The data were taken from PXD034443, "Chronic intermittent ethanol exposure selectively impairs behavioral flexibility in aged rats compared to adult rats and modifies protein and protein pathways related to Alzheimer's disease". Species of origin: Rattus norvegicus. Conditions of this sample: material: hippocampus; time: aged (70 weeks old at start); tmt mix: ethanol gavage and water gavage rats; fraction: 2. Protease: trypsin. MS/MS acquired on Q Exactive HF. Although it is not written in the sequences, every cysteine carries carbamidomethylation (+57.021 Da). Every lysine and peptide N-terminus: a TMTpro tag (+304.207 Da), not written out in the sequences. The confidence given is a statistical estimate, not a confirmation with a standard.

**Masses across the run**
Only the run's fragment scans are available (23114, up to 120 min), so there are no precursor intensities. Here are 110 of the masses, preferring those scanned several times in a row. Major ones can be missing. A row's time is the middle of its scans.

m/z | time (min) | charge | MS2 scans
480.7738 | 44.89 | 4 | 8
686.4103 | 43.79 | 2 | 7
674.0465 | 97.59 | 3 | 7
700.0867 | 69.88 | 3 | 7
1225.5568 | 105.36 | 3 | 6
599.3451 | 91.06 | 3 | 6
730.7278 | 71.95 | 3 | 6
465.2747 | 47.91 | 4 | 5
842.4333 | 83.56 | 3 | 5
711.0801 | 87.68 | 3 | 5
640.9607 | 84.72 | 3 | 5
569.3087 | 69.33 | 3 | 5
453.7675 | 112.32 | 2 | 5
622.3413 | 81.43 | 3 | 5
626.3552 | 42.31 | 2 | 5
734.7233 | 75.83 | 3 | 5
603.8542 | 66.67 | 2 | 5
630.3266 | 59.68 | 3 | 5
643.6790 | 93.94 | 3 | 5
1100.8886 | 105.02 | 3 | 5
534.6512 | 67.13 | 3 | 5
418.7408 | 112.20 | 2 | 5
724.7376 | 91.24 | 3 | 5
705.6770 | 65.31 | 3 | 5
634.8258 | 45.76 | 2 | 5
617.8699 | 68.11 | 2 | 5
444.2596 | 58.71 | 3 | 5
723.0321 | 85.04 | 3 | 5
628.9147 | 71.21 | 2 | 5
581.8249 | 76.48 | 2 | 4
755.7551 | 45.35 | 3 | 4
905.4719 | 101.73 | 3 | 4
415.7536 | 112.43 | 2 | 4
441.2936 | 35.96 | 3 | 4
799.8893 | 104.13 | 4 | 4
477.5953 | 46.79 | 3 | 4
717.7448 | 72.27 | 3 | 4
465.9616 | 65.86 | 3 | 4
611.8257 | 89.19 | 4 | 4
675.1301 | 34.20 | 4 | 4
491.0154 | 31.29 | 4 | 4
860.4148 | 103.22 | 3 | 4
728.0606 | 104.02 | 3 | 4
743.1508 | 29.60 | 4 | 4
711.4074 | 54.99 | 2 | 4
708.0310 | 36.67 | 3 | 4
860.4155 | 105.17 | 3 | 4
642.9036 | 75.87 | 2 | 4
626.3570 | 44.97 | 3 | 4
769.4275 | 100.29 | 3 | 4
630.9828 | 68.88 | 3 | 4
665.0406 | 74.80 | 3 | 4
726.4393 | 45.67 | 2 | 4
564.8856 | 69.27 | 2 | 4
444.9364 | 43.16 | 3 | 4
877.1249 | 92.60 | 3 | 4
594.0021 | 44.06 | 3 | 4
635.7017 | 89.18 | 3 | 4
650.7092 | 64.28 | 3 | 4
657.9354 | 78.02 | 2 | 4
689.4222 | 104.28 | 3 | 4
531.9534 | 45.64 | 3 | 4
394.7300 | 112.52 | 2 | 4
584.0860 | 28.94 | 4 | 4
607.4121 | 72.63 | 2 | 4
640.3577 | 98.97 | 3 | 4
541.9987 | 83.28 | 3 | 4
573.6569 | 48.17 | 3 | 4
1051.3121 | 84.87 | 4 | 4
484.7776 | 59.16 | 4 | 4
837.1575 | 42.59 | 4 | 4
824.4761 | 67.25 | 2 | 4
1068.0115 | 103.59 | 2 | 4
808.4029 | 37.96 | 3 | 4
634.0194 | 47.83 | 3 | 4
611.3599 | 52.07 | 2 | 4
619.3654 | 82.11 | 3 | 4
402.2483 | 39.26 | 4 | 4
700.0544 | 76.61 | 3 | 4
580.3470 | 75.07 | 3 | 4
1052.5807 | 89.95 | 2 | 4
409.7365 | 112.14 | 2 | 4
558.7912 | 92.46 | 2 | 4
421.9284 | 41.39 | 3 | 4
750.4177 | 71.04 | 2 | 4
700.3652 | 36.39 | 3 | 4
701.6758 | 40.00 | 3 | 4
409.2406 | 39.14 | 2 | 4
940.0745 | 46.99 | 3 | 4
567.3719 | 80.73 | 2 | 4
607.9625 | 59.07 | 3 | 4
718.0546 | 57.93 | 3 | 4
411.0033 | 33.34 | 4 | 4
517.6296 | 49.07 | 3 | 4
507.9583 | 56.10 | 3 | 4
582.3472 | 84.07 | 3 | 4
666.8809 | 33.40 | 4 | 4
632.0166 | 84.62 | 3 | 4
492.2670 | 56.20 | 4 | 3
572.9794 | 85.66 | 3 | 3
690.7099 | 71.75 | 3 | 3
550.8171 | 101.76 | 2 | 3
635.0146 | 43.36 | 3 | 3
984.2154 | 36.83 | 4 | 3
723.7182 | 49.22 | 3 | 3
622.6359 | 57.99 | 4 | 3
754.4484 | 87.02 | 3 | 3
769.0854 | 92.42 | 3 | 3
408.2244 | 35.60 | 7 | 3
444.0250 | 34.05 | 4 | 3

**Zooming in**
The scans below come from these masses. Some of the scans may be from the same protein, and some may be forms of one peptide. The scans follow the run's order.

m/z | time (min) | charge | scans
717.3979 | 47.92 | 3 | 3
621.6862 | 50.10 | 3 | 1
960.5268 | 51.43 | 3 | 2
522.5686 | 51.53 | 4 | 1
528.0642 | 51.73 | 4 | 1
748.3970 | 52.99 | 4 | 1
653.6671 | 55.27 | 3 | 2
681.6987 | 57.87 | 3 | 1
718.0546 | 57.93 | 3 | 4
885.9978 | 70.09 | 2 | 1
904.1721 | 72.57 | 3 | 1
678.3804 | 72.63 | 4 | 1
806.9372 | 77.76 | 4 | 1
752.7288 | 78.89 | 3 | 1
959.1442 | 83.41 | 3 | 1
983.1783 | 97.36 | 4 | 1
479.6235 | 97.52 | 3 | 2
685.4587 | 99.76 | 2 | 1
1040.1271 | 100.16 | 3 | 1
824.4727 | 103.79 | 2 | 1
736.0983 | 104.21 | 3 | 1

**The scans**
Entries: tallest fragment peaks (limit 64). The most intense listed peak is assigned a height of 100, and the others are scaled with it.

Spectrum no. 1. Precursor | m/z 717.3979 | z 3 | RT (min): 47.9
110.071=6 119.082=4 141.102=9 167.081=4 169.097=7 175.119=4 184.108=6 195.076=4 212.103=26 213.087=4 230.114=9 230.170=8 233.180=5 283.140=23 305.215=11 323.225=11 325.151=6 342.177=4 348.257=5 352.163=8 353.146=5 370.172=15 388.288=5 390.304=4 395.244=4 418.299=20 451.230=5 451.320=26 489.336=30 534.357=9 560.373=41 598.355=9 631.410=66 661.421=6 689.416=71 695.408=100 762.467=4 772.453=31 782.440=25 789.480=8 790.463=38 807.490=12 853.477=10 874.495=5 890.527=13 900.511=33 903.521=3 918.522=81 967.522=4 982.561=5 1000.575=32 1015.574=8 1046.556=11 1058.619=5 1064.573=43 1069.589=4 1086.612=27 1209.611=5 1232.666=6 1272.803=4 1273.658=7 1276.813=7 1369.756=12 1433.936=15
First choice: LAAETQPAPNASPM[Oxidation]K (99%)
Peaks accounted for: 141.102 = int(PA-CO) | 169.097 = int(PA) | 184.108 = int(PN-CO) | 212.103 = int(PN) | 230.114 = int(TQ) | 283.140 = int(APN) | 305.215 = cleaved tag | 370.172 = int(PNAS) | 390.304 = a1 | 418.299 = b1 | 451.230 = int(PAPNA) | 451.320 = y1 | 489.336 = b2 | 534.357 = y2-CH4SO | 560.373 = b3 | 598.355 = y2 | 631.410 = y3-CH4SO | 661.421 = a4 | 689.416 = b4 | 695.408 = y3 | 762.467 = a5 | 772.453 = b5-H2O | 782.440 = y4 | 789.480 = y5-CH4SO | 790.463 = b5 | 853.477 = y5 | 890.527 = a6 | 900.511 = b6-H2O | 903.521 = y6-CH4SO | 918.522 = b6 | 967.522 = y6 | 1000.575 = y7-CH4SO | 1015.574 = b7 | 1046.556 = y7-H2O | 1058.619 = a8 | 1064.573 = y7 | 1069.589 = b8-NH3 | 1086.612 = b8 | 1232.666 = y9

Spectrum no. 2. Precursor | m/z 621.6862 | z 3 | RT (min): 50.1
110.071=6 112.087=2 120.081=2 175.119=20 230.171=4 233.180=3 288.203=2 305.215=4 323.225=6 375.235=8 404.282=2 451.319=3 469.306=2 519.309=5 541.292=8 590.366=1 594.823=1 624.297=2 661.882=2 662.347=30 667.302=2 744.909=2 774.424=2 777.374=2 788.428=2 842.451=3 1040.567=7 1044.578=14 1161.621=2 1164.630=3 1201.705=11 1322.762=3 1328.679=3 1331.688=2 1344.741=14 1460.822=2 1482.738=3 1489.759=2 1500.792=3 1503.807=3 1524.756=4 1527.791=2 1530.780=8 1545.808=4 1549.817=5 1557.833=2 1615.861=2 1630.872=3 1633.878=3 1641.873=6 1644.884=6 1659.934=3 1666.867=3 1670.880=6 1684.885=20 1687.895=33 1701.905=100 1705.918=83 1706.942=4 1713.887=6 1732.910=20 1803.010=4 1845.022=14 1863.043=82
First choice: VDKLDASESLR, carrying a sodium ion in place of a proton (+21.982 Da) at an undetermined site (40%); other (60%)
Peaks accounted for: 112.087 = immonium R-NH3 | 175.119 = y1 | 288.203 = y2 | 305.215 = cleaved tag | 375.235 = y3 | 404.282 = b1 | 541.292 = b2 | 661.882 = y9^2+ | 662.347 = y6 | 744.909 = b8^2+ | 777.374 = y7 | 788.428 = b9^2+ | 1201.705 = b5 | 1322.762 = y9 | 1557.833 = b9-H2O | 1863.043 = precursor

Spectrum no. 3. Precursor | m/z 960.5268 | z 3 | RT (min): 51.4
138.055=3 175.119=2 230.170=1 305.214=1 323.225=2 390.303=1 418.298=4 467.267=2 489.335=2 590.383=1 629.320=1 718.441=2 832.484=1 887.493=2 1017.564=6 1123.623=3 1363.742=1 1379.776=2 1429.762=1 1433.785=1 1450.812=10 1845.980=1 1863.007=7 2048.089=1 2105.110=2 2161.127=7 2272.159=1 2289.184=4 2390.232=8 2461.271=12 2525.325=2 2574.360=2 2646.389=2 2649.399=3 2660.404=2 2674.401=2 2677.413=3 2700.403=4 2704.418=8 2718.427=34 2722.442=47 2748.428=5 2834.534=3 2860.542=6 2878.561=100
First choice: LATQGGGQPSVEAPAAPRPTATQLTR (90%)
Peaks accounted for: 175.119 = y1 | 305.214 = cleaved tag | 390.303 = a1 | 418.298 = b1 | 489.335 = b2 | 590.383 = b3 | 718.441 = b4 | 832.484 = b6 | 887.493 = y8 | 1017.564 = b8 | 1123.623 = y10-NH3 | 1379.776 = y13 | 1429.762 = b12 | 1433.785 = y14-NH3 | 1450.812 = y14 | 1845.980 = y18-NH3 | 1863.007 = y18 | 2048.089 = y20 | 2105.110 = y21 | 2272.159 = y23-H2O

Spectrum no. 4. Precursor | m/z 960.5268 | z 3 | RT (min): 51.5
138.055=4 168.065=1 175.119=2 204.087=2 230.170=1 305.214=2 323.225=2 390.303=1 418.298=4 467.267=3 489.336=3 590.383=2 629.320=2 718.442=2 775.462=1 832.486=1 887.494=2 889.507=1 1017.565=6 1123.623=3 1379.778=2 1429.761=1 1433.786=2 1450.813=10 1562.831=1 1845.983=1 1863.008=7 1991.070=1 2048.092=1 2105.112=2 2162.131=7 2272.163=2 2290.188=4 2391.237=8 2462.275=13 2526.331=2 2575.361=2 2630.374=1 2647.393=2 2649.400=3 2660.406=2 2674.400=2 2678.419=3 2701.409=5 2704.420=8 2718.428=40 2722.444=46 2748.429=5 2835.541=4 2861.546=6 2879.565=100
Same precursor as scan 3 and at about the same time. Shared peaks include scan 3's b12, y1, y8, y13, y14, y18, y20 and y21.
First choice: LATQGGGQPSVEAPAAPRPTATQLTR (90%)
Peaks accounted for: 175.119 = y1 | 305.214 = cleaved tag | 390.303 = a1 | 418.298 = b1 | 489.336 = b2 | 590.383 = b3 | 718.442 = b4 | 775.462 = b5 | 832.486 = b6 | 887.494 = y8 | 889.507 = b7 | 1017.565 = b8 | 1123.623 = y10-NH3 | 1379.778 = y13 | 1429.761 = b12 | 1433.786 = y14-NH3 | 1450.813 = y14 | 1562.831 = y15-NH3 | 1845.983 = y18-NH3 | 1863.008 = y18 | 1991.070 = y19 | 2048.092 = y20 | 2105.112 = y21 | 2162.131 = y22 | 2272.163 = y23-H2O | 2290.188 = y23 | 2391.237 = y24 | 2462.275 = y25 | 2879.565 = precursor

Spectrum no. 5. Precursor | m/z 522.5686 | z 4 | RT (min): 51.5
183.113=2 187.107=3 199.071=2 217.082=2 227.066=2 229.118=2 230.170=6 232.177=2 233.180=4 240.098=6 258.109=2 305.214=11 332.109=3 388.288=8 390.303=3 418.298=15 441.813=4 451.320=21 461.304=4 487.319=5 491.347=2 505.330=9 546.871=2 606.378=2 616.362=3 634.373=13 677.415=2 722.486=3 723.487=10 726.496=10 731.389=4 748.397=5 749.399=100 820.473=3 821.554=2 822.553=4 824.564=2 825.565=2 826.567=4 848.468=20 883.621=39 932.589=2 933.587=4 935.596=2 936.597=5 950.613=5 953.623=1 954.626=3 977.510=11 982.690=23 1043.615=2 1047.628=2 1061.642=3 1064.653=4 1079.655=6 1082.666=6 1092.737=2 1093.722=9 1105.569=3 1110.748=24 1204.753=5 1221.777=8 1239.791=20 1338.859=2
First choice: LSEDVEQVKK (99%)
Peaks accounted for: 199.071 = int(SE-H2O) | 217.082 = int(SE) | 229.118 = int(VE) | 240.098 = int(EQ-H2O) | 258.109 = int(EQ) | 305.214 = cleaved tag | 332.109 = int(SED) | 390.303 = a1 | 418.298 = b1 | 451.320 = y1 | 487.319 = b2-H2O | 505.330 = b2 | 606.378 = a3 | 616.362 = b3-H2O | 634.373 = b3 | 731.389 = b4-H2O | 749.399 = b4 | 820.473 = a5 | 848.468 = b5 | 883.621 = y2 | 977.510 = b6 | 982.690 = y3 | 1092.737 = y4-H2O | 1093.722 = y4-NH3 | 1105.569 = b7 | 1110.748 = y4 | 1221.777 = y5-H2O | 1239.791 = y5 | 1338.859 = y6

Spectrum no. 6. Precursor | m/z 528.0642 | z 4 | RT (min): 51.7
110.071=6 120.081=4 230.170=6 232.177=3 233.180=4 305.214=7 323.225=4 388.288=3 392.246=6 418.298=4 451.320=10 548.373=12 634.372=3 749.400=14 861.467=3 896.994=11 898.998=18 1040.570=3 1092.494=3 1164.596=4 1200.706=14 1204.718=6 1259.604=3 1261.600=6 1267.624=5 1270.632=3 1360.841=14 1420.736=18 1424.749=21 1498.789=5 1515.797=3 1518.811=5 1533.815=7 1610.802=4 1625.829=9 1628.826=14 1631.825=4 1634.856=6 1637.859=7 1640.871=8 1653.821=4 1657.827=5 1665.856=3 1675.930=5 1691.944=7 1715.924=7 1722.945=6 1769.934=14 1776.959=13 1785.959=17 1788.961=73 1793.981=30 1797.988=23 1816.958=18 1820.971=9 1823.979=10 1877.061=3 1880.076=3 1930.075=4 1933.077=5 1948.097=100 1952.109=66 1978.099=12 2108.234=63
First choice: LSEDVEQVKK and a sodium ion in place of a proton (+21.982 Da), position not fixed by the fragments (35%); other (65%)
Peaks accounted for: 305.214 = cleaved tag | 418.298 = b1 | 451.320 = y1 | 634.372 = b3 | 749.400 = b4 | 1360.841 = y6 | 1691.944 = y9

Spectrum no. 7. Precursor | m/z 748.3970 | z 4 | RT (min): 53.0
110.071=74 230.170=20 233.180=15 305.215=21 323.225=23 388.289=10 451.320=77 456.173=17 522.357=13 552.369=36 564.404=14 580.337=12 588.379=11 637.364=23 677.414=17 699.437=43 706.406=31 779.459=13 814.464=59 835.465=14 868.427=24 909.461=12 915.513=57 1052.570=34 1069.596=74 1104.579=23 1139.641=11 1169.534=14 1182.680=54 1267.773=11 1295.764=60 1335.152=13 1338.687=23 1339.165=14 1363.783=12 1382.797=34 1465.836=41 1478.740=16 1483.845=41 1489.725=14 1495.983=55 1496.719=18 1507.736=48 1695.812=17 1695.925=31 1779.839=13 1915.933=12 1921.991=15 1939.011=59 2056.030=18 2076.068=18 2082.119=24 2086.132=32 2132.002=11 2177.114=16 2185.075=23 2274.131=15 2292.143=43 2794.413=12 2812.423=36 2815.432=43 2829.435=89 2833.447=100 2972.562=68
First choice: KGCDLISTPDQDHTDFTK (99%)
Peaks accounted for: 110.071 = immonium H | 305.215 = cleaved tag | 451.320 = y1 | 456.173 = int(PDQD) | 552.369 = y2 | 699.437 = y3 | 814.464 = y4 | 915.513 = y5 | 1052.570 = y6 | 1069.596 = b4 | 1182.680 = b5 | 1267.773 = a6 | 1295.764 = b6 | 1382.797 = b7 | 1465.836 = b8-H2O | 1483.845 = b8 | 1489.725 = y10-H2O | 1507.736 = y10 | 1695.812 = y12 | 1695.925 = b10 | 1921.991 = y14 | 1939.011 = b12 | 2076.068 = b13 | 2177.114 = b14 | 2274.131 = b15-H2O | 2292.143 = b15

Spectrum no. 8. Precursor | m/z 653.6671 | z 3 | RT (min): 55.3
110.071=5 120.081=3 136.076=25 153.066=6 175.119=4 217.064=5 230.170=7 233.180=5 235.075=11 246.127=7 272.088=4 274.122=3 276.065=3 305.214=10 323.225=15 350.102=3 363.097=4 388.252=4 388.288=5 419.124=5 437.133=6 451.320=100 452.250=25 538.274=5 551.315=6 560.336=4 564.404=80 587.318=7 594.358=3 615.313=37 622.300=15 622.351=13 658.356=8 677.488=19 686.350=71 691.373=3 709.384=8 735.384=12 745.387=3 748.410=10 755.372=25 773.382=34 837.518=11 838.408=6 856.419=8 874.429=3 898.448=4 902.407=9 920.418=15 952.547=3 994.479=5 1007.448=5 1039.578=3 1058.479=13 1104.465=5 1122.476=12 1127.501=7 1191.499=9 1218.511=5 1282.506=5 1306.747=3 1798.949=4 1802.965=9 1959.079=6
First choice: M[Oxidation]YASM[Oxidation]SDCLIK (99%)
Peaks accounted for: 136.076 = immonium Y | 217.064 = int(SM[Oxidation]-H2O) | 235.075 = int(SM[Oxidation]) | 246.127 = int(CL-CO) | 274.122 = int(CL) | 276.065 = int(DC) | 305.214 = cleaved tag | 350.102 = int(M[Oxidation]SD) | 363.097 = int(SDC) | 437.133 = int(SM[Oxidation]SD) | 451.320 = y1 | 452.250 = b1 | 551.315 = b2-CH4SO | 564.404 = y2 | 587.318 = a2 | 615.313 = b2 | 622.351 = b3-CH4SO | 658.356 = a3 | 677.488 = y3 | 686.350 = b3 | 709.384 = b4-CH4SO | 745.387 = a4 | 755.372 = b4-H2O | 773.382 = b4 | 837.518 = y4 | 856.419 = b5-CH4SO | 902.407 = b5-H2O | 920.418 = b5 | 952.547 = y5 | 1007.448 = b6 | 1039.578 = y6 | 1058.479 = b7-CH4SO | 1104.465 = b7-H2O | 1122.476 = b7 | 1218.511 = b8-CH4SO | 1282.506 = b8

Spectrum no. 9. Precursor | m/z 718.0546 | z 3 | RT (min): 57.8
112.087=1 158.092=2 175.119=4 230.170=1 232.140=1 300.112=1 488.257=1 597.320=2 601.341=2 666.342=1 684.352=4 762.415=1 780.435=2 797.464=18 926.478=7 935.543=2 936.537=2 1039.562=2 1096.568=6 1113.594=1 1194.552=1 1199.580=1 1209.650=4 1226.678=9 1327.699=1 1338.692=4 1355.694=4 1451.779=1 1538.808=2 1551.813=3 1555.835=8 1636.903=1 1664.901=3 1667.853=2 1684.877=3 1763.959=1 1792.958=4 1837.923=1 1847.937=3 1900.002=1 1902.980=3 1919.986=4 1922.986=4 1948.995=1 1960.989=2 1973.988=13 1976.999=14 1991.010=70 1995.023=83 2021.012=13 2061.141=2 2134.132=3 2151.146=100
First choice: YESLELCRPVLQQGR (99%)
Peaks accounted for: 112.087 = immonium R-NH3 | 158.092 = y1-NH3 | 175.119 = y1 | 232.140 = y2 | 488.257 = y4 | 597.320 = b2 | 601.341 = y5 | 666.342 = b3-H2O | 684.352 = b3 | 780.435 = y7-NH3 | 797.464 = y7 | 926.478 = b5 | 936.537 = y8-NH3 | 1039.562 = b6 | 1096.568 = y9-NH3 | 1113.594 = y9 | 1209.650 = y10-NH3 | 1226.678 = y10 | 1327.699 = a8 | 1355.694 = b8 | 1451.779 = y12-NH3 | 1538.808 = y13-NH3 | 1551.813 = b10 | 1555.835 = y13 | 1636.903 = a11 | 1664.901 = b11 | 1667.853 = y14-NH3 | 1684.877 = y14 | 1792.958 = b12

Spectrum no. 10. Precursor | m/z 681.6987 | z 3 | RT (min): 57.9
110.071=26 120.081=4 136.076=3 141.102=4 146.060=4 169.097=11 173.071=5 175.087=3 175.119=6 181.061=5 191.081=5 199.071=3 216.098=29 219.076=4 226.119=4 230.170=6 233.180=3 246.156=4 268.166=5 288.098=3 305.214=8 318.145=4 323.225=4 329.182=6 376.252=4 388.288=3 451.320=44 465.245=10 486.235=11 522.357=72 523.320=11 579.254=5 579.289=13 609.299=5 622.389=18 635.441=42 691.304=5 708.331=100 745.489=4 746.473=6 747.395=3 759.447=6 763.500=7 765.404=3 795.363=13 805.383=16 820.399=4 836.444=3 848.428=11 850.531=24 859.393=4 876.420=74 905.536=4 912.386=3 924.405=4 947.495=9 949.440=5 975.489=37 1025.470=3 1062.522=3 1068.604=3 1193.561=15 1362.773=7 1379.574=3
First choice: CNEPAVW[Dioxidation]SQLAK (90%)
Peaks accounted for: 141.102 = int(PA-CO) | 169.097 = int(PA) | 216.098 = int(SQ) | 268.166 = int(PAV) | 305.214 = cleaved tag | 318.145 = int(VW[Dioxidation]) | 329.182 = int(SQL) | 451.320 = y1 | 465.245 = b1 | 486.235 = int(PAVW[Dioxidation]) | 522.357 = y2 | 579.289 = b2 | 635.441 = y3 | 691.304 = b3-NH3 | 708.331 = b3 | 745.489 = y4-H2O | 746.473 = y4-NH3 | 763.500 = y4 | 805.383 = b4 | 848.428 = a5 | 850.531 = y5 | 859.393 = b5-NH3 | 876.420 = b5 | 947.495 = a6 | 975.489 = b6 | 1068.604 = y6 | 1193.561 = b7

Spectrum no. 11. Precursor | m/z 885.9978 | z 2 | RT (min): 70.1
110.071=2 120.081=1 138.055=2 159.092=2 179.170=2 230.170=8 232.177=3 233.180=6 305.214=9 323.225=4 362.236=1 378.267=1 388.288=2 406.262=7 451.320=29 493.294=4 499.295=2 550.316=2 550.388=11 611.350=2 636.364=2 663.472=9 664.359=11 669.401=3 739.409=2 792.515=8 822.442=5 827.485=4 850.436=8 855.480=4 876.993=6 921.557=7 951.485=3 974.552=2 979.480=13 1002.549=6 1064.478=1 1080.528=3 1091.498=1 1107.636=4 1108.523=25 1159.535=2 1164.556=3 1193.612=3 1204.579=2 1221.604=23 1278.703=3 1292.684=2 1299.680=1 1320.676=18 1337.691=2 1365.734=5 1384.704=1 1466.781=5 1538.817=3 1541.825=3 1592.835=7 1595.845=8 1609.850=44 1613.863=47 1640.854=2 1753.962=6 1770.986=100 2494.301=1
First choice: TSGNWEELVK (99%)
Peaks accounted for: 159.092 = immonium W | 305.214 = cleaved tag | 378.267 = a1 | 406.262 = b1 | 451.320 = y1 | 493.294 = b2 | 550.316 = b3 | 550.388 = y2 | 611.350 = y7^2+ | 636.364 = a4 | 663.472 = y3 | 664.359 = b4 | 792.515 = y4 | 822.442 = a5 | 850.436 = b5 | 876.993 = precursor-H2O^2+ | 921.557 = y5 | 951.485 = a6 | 979.480 = b6 | 1080.528 = a7 | 1091.498 = b7-NH3 | 1107.636 = y6 | 1108.523 = b7 | 1193.612 = a8 | 1204.579 = b8-NH3 | 1221.604 = b8 | 1278.703 = y8 | 1292.684 = a9 | 1320.676 = b9 | 1365.734 = y9 | 1770.986 = precursor

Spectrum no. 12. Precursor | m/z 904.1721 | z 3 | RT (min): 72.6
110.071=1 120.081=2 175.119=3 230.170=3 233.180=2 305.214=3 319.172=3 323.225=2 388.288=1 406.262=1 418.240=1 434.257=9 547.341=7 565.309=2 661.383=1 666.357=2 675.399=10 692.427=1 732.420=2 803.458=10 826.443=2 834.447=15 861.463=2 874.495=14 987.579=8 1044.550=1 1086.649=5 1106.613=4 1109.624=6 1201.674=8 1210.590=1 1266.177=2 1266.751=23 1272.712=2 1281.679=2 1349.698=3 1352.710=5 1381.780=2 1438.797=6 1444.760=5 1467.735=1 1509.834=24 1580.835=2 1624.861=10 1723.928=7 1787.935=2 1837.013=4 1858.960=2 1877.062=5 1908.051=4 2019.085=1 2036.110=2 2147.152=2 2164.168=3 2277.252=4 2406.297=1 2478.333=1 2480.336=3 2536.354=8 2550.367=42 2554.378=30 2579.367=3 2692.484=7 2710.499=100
First choice: EIQQALVDAGDKPATFVGSR (99%)
Peaks accounted for: 120.081 = immonium F | 175.119 = y1 | 305.214 = cleaved tag | 319.172 = y3 | 406.262 = a1 | 418.240 = y4 | 434.257 = b1 | 547.341 = b2 | 565.309 = y5 | 666.357 = y6 | 675.399 = b3 | 803.458 = b4 | 834.447 = y8 | 874.495 = b5 | 987.579 = b6 | 1086.649 = b7 | 1201.674 = b8 | 1266.751 = y9 | 1272.712 = b9 | 1381.780 = y10 | 1438.797 = y11 | 1444.760 = b11 | 1509.834 = y12 | 1624.861 = y13 | 1723.928 = y14 | 1837.013 = y15 | 1877.062 = b12 | 1908.051 = y16 | 2019.085 = y17-NH3 | 2036.110 = y17 | 2147.152 = y18-NH3 | 2164.168 = y18 | 2277.252 = y19 | 2710.499 = precursor

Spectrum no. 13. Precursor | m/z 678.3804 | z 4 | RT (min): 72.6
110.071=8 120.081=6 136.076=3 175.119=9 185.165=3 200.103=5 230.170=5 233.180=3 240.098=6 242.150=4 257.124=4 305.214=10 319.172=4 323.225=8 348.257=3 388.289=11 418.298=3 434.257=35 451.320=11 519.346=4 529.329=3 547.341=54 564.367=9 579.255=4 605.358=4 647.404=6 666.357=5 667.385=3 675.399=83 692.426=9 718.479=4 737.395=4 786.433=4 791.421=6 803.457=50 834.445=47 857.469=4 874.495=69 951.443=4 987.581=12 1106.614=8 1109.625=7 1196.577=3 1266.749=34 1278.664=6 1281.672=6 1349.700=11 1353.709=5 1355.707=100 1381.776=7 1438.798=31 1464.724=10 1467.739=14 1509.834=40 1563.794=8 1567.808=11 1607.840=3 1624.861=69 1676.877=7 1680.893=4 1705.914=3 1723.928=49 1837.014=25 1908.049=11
The same neutral mass as scan 12, at another charge and at about the same time. Recurring here: that scan's y9, y10, y11, y12, y13, y14, y15 and y16.
First choice: EIQQALVDAGDKPATFVGSR (99%)
Peaks accounted for: 120.081 = immonium F | 175.119 = y1 | 200.103 = int(QA) | 242.150 = int(IQ) | 257.124 = int(QQ) | 305.214 = cleaved tag | 319.172 = y3 | 434.257 = b1 | 519.346 = a2 | 529.329 = b2-H2O | 547.341 = b2 | 605.358 = int(GDK) | 647.404 = a3 | 666.357 = y6 | 675.399 = b3 | 737.395 = y7 | 786.433 = b4-NH3 | 803.457 = b4 | 834.445 = y8 | 857.469 = b5-NH3 | 874.495 = b5 | 987.581 = b6 | 1266.749 = y9 | 1381.776 = y10 | 1438.798 = y11 | 1509.834 = y12 | 1607.840 = y13-NH3 | 1624.861 = y13 | 1705.914 = y14-H2O | 1723.928 = y14 | 1837.014 = y15 | 1908.049 = y16

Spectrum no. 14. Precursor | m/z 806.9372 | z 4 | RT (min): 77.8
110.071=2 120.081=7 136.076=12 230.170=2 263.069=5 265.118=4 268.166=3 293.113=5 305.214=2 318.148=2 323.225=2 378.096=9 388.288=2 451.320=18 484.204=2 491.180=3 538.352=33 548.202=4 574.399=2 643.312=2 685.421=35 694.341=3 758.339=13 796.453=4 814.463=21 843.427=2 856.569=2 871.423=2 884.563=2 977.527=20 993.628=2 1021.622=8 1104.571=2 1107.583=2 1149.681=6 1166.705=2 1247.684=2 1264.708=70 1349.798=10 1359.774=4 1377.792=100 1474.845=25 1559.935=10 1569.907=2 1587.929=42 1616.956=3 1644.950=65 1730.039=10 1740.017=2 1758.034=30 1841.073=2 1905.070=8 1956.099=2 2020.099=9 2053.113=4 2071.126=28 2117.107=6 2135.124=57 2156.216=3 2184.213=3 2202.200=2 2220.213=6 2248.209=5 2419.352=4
First choice: IRPGGVHQDLPLGLM[Oxidation]DDIYEFSK (98%)
Peaks accounted for: 110.071 = immonium H | 120.081 = immonium F | 136.076 = immonium Y | 263.069 = int(M[Oxidation]D) | 265.118 = int(YE-CO) | 268.166 = int(PLG) | 293.113 = int(YE) | 305.214 = cleaved tag | 318.148 = int(GLM[Oxidation]) | 378.096 = int(M[Oxidation]DD) | 451.320 = y1 | 491.180 = int(LM[Oxidation]DD) | 538.352 = y2 | 574.399 = b2 | 643.312 = int(PLGLM[Oxidation]D) | 685.421 = y3 | 796.453 = y4-H2O | 814.463 = y4 | 856.569 = a6 | 884.563 = b6 | 977.527 = y5 | 993.628 = a7 | 1021.622 = b7 | 1149.681 = b8 | 1247.684 = b9-NH3 | 1264.708 = b9 | 1349.798 = a10 | 1359.774 = b10-H2O | 1377.792 = b10 | 1474.845 = b11 | 1559.935 = a12 | 1569.907 = b12-H2O | 1587.929 = b12 | 1616.956 = a13 | 1644.950 = b13 | 1730.039 = a14 | 1740.017 = b14-H2O | 1758.034 = b14 | 1841.073 = b15-CH4SO | 1905.070 = b15 | 1956.099 = b16-CH4SO | 2020.099 = b16 | 2071.126 = b17-CH4SO | 2117.107 = b17-H2O | 2135.124 = b17 | 2184.213 = b18-CH4SO | 2220.213 = a18 | 2248.209 = b18

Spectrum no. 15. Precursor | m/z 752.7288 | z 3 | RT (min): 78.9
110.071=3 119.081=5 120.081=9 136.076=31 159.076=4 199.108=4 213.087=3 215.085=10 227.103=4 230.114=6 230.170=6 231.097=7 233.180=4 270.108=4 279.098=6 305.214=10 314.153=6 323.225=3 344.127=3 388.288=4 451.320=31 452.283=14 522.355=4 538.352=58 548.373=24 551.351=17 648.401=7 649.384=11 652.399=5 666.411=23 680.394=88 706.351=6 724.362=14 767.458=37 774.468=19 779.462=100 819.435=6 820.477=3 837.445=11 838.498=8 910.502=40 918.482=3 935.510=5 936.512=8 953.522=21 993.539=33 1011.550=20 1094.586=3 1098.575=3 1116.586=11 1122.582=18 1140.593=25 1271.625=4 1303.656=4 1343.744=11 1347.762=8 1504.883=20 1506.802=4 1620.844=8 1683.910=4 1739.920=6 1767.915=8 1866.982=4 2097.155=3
First choice: FVEVMTEYN[Deamidated]ATQSK (99%)
Peaks accounted for: 120.081 = immonium F | 136.076 = immonium Y | 213.087 = int(TE-H2O) | 230.114 = int(TQ) | 231.097 = int(TE) | 279.098 = int(YN[Deamidated]) | 305.214 = cleaved tag | 451.320 = y1 | 452.283 = b1 | 538.352 = y2 | 551.351 = b2 | 648.401 = y3-H2O | 649.384 = y3-NH3 | 652.399 = a3 | 666.411 = y3 | 680.394 = b3 | 767.458 = y4 | 779.462 = b4 | 820.477 = y5-H2O | 838.498 = y5 | 910.502 = b5 | 935.510 = y6-H2O | 953.522 = y6 | 993.539 = b6-H2O | 1011.550 = b6 | 1098.575 = y7-H2O | 1116.586 = y7 | 1122.582 = b7-H2O | 1140.593 = b7 | 1303.656 = b8

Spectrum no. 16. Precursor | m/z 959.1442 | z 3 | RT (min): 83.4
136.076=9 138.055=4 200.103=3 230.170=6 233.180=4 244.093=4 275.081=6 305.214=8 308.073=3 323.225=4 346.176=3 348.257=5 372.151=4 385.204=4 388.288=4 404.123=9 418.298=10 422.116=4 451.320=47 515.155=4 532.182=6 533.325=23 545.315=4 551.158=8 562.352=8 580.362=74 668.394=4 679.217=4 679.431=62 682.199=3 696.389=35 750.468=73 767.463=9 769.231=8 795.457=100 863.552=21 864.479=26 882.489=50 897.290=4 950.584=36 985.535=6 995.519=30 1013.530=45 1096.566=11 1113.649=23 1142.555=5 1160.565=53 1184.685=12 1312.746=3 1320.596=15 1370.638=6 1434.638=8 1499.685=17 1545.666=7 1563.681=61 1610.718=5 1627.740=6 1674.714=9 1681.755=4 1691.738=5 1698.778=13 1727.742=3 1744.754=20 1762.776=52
First choice: LDYVSMM[Oxidation]CNEQAYSLAVEK (99%)
Peaks accounted for: 136.076 = immonium Y | 200.103 = int(QA) | 244.093 = int(NE) | 275.081 = int(CN) | 305.214 = cleaved tag | 308.073 = int(M[Oxidation]C) | 372.151 = int(NEQ) | 404.123 = int(CNE) | 418.298 = b1 | 422.116 = int(M[Oxidation]CN) | 451.320 = y1 | 532.182 = int(CNEQ) | 533.325 = b2 | 551.158 = int(M[Oxidation]CNE) | 562.352 = y2-H2O | 580.362 = y2 | 668.394 = a3 | 679.431 = y3 | 696.389 = b3 | 750.468 = y4 | 767.463 = a4 | 795.457 = b4 | 863.552 = y5 | 864.479 = b5-H2O | 882.489 = b5 | 950.584 = y6 | 985.535 = a6 | 995.519 = b6-H2O | 1013.530 = b6 | 1096.566 = b7-CH4SO | 1113.649 = y7 | 1142.555 = b7-H2O | 1160.565 = b7 | 1184.685 = y8 | 1312.746 = y9 | 1320.596 = b8 | 1370.638 = b9-CH4SO | 1434.638 = b9 | 1499.685 = b10-CH4SO | 1545.666 = b10-H2O | 1563.681 = b10 | 1627.740 = b11-CH4SO | 1674.714 = b11-NH3 | 1691.738 = b11 | 1698.778 = b12-CH4SO | 1744.754 = b12-H2O | 1762.776 = b12

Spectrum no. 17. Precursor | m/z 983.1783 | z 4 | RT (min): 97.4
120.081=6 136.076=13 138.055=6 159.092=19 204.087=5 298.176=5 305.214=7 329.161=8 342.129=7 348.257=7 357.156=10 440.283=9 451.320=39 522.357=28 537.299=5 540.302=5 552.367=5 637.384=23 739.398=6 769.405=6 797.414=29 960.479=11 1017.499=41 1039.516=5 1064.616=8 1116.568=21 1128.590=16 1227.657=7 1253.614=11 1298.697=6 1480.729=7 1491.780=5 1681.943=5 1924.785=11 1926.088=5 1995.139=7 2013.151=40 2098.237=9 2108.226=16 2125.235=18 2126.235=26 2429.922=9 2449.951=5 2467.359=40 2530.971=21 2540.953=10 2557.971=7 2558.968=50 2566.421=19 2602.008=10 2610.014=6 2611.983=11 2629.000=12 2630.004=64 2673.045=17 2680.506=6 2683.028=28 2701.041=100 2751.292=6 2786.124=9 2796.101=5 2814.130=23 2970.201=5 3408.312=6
First choice: AGWQSY[Phospho]VDNLMCDGCCQEAAIVGYCDAK (50%); AGWQS[Phospho]YVDNLMCDGCCQEAAIVGYCDAK (35%); other (15%)
The peaks do not settle the modification site.
Peaks accounted for (top candidate): 136.076 = immonium Y | 159.092 = immonium W | 305.214 = cleaved tag | 348.257 = a1 | 451.320 = y1 | 522.357 = y2 | 637.384 = y3 | 797.414 = y4 | 960.479 = y5 | 1017.499 = y6 | 1116.568 = y7 | 1924.785 = b13 | 2429.922 = b17 | 2530.971 = a18 | 2540.953 = b18-H2O | 2558.968 = b18 | 2602.008 = a19 | 2611.983 = b19-H2O | 2630.004 = b19 | 2673.045 = a20 | 2683.028 = b20-H2O | 2701.041 = b20 | 2786.124 = a21 | 2796.101 = b21-H2O | 2814.130 = b21 | 2970.201 = b23 | 3408.312 = b26

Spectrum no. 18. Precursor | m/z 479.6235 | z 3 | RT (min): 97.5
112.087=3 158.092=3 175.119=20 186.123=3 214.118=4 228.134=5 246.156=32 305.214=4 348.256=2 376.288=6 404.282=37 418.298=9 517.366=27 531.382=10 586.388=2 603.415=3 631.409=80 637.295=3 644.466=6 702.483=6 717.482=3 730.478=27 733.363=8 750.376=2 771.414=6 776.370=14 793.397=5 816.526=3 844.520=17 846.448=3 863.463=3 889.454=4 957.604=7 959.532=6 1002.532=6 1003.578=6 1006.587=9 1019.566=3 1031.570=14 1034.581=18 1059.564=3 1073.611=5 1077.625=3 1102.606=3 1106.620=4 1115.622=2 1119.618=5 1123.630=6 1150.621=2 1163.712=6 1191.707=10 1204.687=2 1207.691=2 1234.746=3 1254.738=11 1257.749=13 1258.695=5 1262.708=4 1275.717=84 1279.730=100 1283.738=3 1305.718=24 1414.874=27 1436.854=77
First choice: LLLPWLEAR plus a sodium ion in place of a proton (+21.982 Da), site not determined (40%); other (60%)
Peaks accounted for: 112.087 = immonium R-NH3 | 158.092 = y1-NH3 | 175.119 = y1 | 246.156 = y2 | 305.214 = cleaved tag | 418.298 = b1 | 531.382 = b2 | 644.466 = b3 | 776.370 = y6-NH3 | 793.397 = y6 | 889.454 = y7-NH3 | 1002.532 = y8-NH3 | 1019.566 = y8 | 1163.712 = a7 | 1191.707 = b7 | 1436.854 = precursor

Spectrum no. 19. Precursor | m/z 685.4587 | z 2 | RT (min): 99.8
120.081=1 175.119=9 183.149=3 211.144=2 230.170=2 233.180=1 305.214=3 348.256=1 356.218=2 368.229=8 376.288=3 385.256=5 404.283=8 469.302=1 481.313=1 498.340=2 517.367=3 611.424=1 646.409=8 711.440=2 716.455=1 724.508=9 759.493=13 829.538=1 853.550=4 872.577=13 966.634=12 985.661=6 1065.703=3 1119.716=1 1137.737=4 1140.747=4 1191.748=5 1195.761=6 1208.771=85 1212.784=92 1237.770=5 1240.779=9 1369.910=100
First choice: VIELLLPIR (99%)
Peaks accounted for: 175.119 = y1 | 305.214 = cleaved tag | 356.218 = int(IEL) | 368.229 = y3-NH3 | 376.288 = a1 | 385.256 = y3 | 404.283 = b1 | 469.302 = int(IELL) | 481.313 = y4-NH3 | 498.340 = y4 | 517.367 = b2 | 611.424 = y5 | 646.409 = b3 | 724.508 = y6 | 759.493 = b4 | 853.550 = y7 | 872.577 = b5 | 966.634 = y8 | 985.661 = b6 | 1369.910 = precursor

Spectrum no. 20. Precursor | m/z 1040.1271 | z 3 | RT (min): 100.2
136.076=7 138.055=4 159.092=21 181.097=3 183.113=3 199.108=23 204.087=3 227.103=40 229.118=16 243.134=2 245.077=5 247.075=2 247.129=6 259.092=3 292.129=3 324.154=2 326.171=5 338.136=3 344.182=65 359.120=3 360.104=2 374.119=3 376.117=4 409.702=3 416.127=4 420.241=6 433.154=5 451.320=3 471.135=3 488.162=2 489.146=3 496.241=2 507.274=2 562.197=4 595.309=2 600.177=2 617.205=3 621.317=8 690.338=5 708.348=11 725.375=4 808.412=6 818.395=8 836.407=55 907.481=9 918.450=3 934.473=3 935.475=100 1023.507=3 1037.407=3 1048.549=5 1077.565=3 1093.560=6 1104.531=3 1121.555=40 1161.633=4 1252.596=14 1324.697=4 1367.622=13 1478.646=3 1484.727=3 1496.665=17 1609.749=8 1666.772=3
First choice: DSNSQVWMDELGSYQDDEELEPEV (99%)
Peaks accounted for: 136.076 = immonium Y | 159.092 = immonium W | 199.108 = int(EP-CO) | 227.103 = int(EP) | 229.118 = y2-H2O | 243.134 = int(EL) | 245.077 = int(DE) | 247.075 = int(MD) | 247.129 = y2 | 259.092 = int(EE) | 292.129 = int(YQ) | 326.171 = y3-H2O | 344.182 = y3 | 359.120 = int(QDD) | 360.104 = int(DDE) | 374.119 = int(DEE) | 376.117 = int(MDE) | 420.241 = b1 | 433.154 = int(WMD) | 488.162 = int(QDDE) | 489.146 = int(DDEE) | 507.274 = b2 | 562.197 = int(WMDE) | 621.317 = b3 | 690.338 = b4-H2O | 708.348 = b4 | 808.412 = a5 | 818.395 = b5-H2O | 836.407 = b5 | 907.481 = a6 | 918.450 = b6-NH3 | 935.475 = b6 | 1093.560 = a7 | 1104.531 = b7-NH3 | 1121.555 = b7 | 1252.596 = b8 | 1367.622 = b9 | 1478.646 = b10-H2O | 1496.665 = b10 | 1609.749 = b11 | 1666.772 = b12

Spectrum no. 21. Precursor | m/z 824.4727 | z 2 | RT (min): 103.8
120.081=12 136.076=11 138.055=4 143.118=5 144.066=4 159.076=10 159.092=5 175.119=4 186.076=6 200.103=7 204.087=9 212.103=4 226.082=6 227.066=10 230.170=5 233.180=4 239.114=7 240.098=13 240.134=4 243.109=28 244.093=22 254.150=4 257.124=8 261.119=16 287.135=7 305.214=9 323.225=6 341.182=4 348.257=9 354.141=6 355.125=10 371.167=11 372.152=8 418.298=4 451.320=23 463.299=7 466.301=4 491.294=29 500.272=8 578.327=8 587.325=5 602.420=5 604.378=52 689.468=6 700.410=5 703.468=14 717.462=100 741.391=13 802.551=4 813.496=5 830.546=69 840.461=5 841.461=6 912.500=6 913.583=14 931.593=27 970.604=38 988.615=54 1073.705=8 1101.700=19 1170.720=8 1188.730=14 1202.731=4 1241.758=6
First choice: WLLLTGISAQQN (99%)
Peaks accounted for: 159.076 = int(TG) | 159.092 = immonium W | 200.103 = int(AQ) | 243.109 = y2-H2O | 244.093 = y2-NH3 | 257.124 = int(QQ) | 261.119 = y2 | 287.135 = int(SAQ) | 305.214 = cleaved tag | 371.167 = y3-H2O | 372.152 = y3-NH3 | 463.299 = a1 | 491.294 = b1 | 604.378 = b2 | 689.468 = a3 | 717.462 = b3 | 802.551 = a4 | 830.546 = b4 | 913.583 = b5-H2O | 931.593 = b5 | 970.604 = b6-H2O | 988.615 = b6 | 1073.705 = a7 | 1101.700 = b7 | 1170.720 = b8-H2O | 1188.730 = b8 | 1241.758 = b9-H2O

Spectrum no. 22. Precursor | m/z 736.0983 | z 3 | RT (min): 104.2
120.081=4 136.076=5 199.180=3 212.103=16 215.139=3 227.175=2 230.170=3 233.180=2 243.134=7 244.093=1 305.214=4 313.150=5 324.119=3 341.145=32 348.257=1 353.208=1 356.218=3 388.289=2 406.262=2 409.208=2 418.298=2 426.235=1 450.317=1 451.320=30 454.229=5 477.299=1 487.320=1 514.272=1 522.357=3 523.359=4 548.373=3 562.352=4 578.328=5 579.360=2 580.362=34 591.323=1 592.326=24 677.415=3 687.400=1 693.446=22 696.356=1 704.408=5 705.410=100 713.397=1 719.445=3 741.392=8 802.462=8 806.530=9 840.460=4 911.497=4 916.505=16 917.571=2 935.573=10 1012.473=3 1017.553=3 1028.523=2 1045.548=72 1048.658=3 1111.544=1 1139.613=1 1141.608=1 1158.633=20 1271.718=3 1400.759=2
First choice: TADLPNELIELLEK (99%)
Peaks accounted for: 199.180 = int(LI-CO) | 212.103 = int(PN) | 215.139 = int(EL-CO) | 227.175 = int(LI) | 243.134 = int(EL) | 244.093 = int(NE) | 305.214 = cleaved tag | 341.145 = int(PNE) | 356.218 = int(ELI) | 406.262 = b1 | 451.320 = y1 | 454.229 = int(LPNE) | 477.299 = b2 | 562.352 = y2-H2O | 580.362 = y2 | 592.326 = b3 | 677.415 = a4 | 687.400 = b4-H2O | 693.446 = y3 | 696.356 = int(PNELIE) | 705.410 = b4 | 802.462 = b5 | 806.530 = y4 | 916.505 = b6 | 917.571 = y5-H2O | 935.573 = y5 | 1017.553 = a7 | 1028.523 = b7-NH3 | 1045.548 = b7 | 1048.658 = y6 | 1141.608 = b8-NH3 | 1158.633 = b8 | 1271.718 = b9 | 1400.759 = b10

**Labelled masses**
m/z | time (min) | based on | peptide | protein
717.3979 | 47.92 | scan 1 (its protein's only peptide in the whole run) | LAAETQPAPNASPM[Oxidation]K | Cacna1b (rests on one peptide)
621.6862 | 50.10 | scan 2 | VDKLDASESLR and a sodium ion in place of a proton (+21.982 Da), position not fixed by the fragments (only a guess) | Cltc, if the peptide is right
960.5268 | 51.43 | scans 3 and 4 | LATQGGGQPSVEAPAAPRPTATQLTR | Slc25a22
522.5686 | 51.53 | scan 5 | LSEDVEQVKK | Stx1b
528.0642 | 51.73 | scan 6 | LSEDVEQVKK with a sodium ion in place of a proton (+21.982 Da) (unlocalised) (only a guess) | Stx1b, if the peptide is right
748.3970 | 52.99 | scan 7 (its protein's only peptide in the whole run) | KGCDLISTPDQDHTDFTK | Tpk1 (rests on one peptide)
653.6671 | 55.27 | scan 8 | M[Oxidation]YASM[Oxidation]SDCLIK | Slc25a22
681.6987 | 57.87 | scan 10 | CNEPAVW[Dioxidation]SQLAK | Cltc
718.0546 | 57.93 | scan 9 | YESLELCRPVLQQGR | Cltc
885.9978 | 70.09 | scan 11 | TSGNWEELVK | Cltc
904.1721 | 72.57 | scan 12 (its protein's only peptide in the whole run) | EIQQALVDAGDKPATFVGSR | Ufsp2 (rests on one peptide)
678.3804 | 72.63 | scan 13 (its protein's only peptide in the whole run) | EIQQALVDAGDKPATFVGSR | Ufsp2 (rests on one peptide)
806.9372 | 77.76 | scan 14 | IRPGGVHQDLPLGLM[Oxidation]DDIYEFSK | Ndufs2
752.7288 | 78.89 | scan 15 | FVEVMTEYN[Deamidated]ATQSK | Stx1b
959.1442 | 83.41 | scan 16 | LDYVSMM[Oxidation]CNEQAYSLAVEK | Ndufs2
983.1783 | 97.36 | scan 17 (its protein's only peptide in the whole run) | AGWQSY[Phospho]VDNLMCDGCCQEAAIVGYCDAK (site uncertain) | Pfn2 (rests on one peptide)
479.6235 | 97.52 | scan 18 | LLLPWLEAR with a sodium ion in place of a proton (+21.982 Da); the site is not settled (only a guess) | Cltc, if the peptide is right
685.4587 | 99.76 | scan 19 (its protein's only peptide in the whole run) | VIELLLPIR | Ttc38 (rests on one peptide)
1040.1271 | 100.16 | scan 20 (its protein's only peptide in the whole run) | DSNSQVWMDELGSYQDDEELEPEV | C19h16orf74 (rests on one peptide)
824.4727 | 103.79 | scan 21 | WLLLTGISAQQN | Cltc
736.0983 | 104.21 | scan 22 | TADLPNELIELLEK | Cltc

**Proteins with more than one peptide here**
- Scans 3, 4 and 8: 2 peptides of Mitochondrial glutamate carrier 1 (Slc25a22, A0A0G2K5L2). These scans cover residues 45-55 and 150-175 of its 323 residues.
- Scans 5 and 15: 2 peptides of Syntaxin-1B (Stx1b, P61265). These scans cover residues 46-55 and 126-139 of its 288 residues. Scan 6 may belong here too.
- Scans 9, 10, 11, 21 and 22: 5 peptides of Clathrin heavy chain 1 (Cltc, P11442). These scans cover residues 164-175, 430-444, 997-1010, 1102-1113 and 1146-1155 of its 1675 residues. Scans 2 and 18 may belong here too.
- Scans 14 and 16: 2 peptides of NADH dehydrogenase [ubiquinone] iron-sulfur protein 2, mitochondrial (Ndufs2, Q641Y2). These scans cover residues 139-157 and 227-249 of its 463 residues.